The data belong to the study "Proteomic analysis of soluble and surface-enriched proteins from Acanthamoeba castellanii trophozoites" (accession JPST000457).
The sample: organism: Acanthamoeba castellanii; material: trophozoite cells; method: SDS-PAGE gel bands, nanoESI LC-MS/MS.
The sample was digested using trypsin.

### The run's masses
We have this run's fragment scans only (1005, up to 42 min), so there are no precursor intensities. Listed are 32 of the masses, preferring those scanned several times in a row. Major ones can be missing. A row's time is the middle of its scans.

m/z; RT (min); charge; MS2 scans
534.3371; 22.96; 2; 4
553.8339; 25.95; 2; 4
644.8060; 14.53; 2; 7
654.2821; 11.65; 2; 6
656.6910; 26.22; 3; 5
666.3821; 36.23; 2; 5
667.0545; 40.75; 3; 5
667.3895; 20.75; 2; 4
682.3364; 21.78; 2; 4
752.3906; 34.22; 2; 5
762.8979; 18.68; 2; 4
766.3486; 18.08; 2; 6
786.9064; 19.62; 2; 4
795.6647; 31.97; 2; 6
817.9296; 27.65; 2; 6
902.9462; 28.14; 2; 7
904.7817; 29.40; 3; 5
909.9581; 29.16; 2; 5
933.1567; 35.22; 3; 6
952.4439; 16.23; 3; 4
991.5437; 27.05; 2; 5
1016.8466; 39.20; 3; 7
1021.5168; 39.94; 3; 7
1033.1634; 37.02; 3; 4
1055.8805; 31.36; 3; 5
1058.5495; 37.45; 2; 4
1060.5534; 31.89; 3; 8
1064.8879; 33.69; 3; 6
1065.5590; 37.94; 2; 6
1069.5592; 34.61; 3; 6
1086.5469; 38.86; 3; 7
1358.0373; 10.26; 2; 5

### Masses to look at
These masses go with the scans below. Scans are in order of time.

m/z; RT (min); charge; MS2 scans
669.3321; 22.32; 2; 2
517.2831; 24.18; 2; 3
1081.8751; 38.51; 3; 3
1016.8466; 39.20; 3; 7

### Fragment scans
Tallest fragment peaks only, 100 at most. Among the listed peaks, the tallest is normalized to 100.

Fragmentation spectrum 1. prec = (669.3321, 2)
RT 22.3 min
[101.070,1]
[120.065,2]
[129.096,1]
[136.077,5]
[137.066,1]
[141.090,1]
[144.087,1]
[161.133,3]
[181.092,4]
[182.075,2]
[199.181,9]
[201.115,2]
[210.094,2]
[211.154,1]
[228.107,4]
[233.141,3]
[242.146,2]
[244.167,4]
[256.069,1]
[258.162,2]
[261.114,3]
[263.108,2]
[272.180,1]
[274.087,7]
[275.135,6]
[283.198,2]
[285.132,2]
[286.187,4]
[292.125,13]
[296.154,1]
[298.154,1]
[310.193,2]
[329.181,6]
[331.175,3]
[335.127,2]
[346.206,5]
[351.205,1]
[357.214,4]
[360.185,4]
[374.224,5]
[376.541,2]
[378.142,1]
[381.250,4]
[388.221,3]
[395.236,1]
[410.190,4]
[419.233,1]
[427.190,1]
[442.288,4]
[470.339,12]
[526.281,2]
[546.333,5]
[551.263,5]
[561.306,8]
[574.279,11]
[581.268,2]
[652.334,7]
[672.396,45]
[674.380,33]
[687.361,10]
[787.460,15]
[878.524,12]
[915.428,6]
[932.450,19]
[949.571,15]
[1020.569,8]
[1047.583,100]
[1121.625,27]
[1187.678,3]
Match: YQINMIGEGSPK with an M+1 precursor
Estimated confidence: 90%
Fragment matches: imm(Q) (101.070), imm(Y) (136.077), y_2 (244.167), b_2 (292.125), y_4 (388.221), y_6 (574.279), y_7 (687.361), y_9-NH3 (915.428), y_9 (932.450)

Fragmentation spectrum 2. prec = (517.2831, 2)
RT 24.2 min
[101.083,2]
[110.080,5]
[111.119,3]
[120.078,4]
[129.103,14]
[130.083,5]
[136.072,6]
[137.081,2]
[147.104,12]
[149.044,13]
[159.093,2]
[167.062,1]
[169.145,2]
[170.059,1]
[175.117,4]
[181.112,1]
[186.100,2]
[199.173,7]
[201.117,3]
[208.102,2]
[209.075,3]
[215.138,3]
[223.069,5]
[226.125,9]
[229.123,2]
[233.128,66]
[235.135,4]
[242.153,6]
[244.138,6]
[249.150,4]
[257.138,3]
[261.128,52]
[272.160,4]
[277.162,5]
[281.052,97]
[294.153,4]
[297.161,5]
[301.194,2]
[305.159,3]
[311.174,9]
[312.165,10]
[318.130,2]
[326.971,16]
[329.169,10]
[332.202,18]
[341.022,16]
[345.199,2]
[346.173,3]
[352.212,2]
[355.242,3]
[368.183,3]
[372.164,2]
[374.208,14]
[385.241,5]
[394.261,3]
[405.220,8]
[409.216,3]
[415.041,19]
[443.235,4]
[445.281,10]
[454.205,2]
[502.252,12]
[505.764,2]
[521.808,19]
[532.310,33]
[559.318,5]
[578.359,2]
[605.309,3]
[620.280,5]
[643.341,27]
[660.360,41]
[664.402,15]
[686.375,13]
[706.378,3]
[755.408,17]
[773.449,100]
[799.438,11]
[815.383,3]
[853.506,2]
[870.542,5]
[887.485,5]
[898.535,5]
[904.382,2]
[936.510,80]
Match: PYLQSIANK
Estimated confidence: 99%
Fragment matches: y_1-H2O (129.103), y_1-NH3 (130.083), a_2 (233.128), int. LQ (242.153), y_2-NH3 (244.138), b_2 (261.128), int. SIA (272.160), y_3 (332.202), b_3 (374.208), int. YLQ (405.220), y_4 (445.281), b_4 (502.252), y_5 (532.310), y_6-NH3 (643.341), y_6 (660.360), b_7-H2O (755.408), b_7 (773.449), b_8 (887.485), y_8 (936.510)

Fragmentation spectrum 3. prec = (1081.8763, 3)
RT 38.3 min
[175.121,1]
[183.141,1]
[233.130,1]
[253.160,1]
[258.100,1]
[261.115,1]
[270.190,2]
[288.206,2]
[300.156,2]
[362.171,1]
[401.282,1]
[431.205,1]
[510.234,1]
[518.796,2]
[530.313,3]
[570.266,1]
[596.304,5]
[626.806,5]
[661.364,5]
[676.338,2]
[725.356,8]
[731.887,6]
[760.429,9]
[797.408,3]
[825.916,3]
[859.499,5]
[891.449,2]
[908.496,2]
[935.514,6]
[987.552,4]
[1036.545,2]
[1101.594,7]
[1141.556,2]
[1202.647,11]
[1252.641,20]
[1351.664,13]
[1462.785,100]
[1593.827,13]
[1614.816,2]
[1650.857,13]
Match: no confident match

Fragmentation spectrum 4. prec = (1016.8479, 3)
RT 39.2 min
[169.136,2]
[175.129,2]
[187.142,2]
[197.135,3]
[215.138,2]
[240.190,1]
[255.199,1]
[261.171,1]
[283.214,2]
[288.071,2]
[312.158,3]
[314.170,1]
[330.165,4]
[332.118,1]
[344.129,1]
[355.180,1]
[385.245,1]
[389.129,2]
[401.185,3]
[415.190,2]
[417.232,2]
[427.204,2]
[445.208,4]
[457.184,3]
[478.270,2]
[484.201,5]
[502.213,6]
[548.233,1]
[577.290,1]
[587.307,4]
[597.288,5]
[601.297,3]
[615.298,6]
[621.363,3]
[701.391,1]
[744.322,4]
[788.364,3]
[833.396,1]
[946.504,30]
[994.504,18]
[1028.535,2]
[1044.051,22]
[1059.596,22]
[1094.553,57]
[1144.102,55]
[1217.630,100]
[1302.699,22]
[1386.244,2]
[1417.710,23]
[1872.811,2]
Match: ITDDGLFVTVVNSIERDDIPVE[Methyl]EGFVR
Estimated confidence: 20%
Next best: ITDDGLFVTVVNSIERDDIPVEE[Methyl]GFVR [20%]
Fragment matches, assuming the first: a_2 (187.142), b_2 (215.138), b_3-H2O (312.158), b_3 (330.165), int. TDDG (389.129), y_4 (478.270), b_5-H2O (484.201), b_5 (502.213), a_6 (587.307), b_6-H2O (597.288), b_6 (615.298), y_8 (946.504), y_17^2 (994.504), y_18^2 (1044.051), y_9 (1059.596), y_19^2 (1094.553), y_20^2 (1144.102), y_21^2 (1217.630), y_23^2 (1302.699), y_25^2 (1417.710)

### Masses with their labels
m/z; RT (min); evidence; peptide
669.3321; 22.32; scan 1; YQINMIGEGSPK with an M+1 precursor
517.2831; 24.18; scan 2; PYLQSIANK
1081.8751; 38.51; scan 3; no label
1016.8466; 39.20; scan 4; ITDDGLFVTVVNSIERDDIPVE[Methyl]EGFVR (only a guess)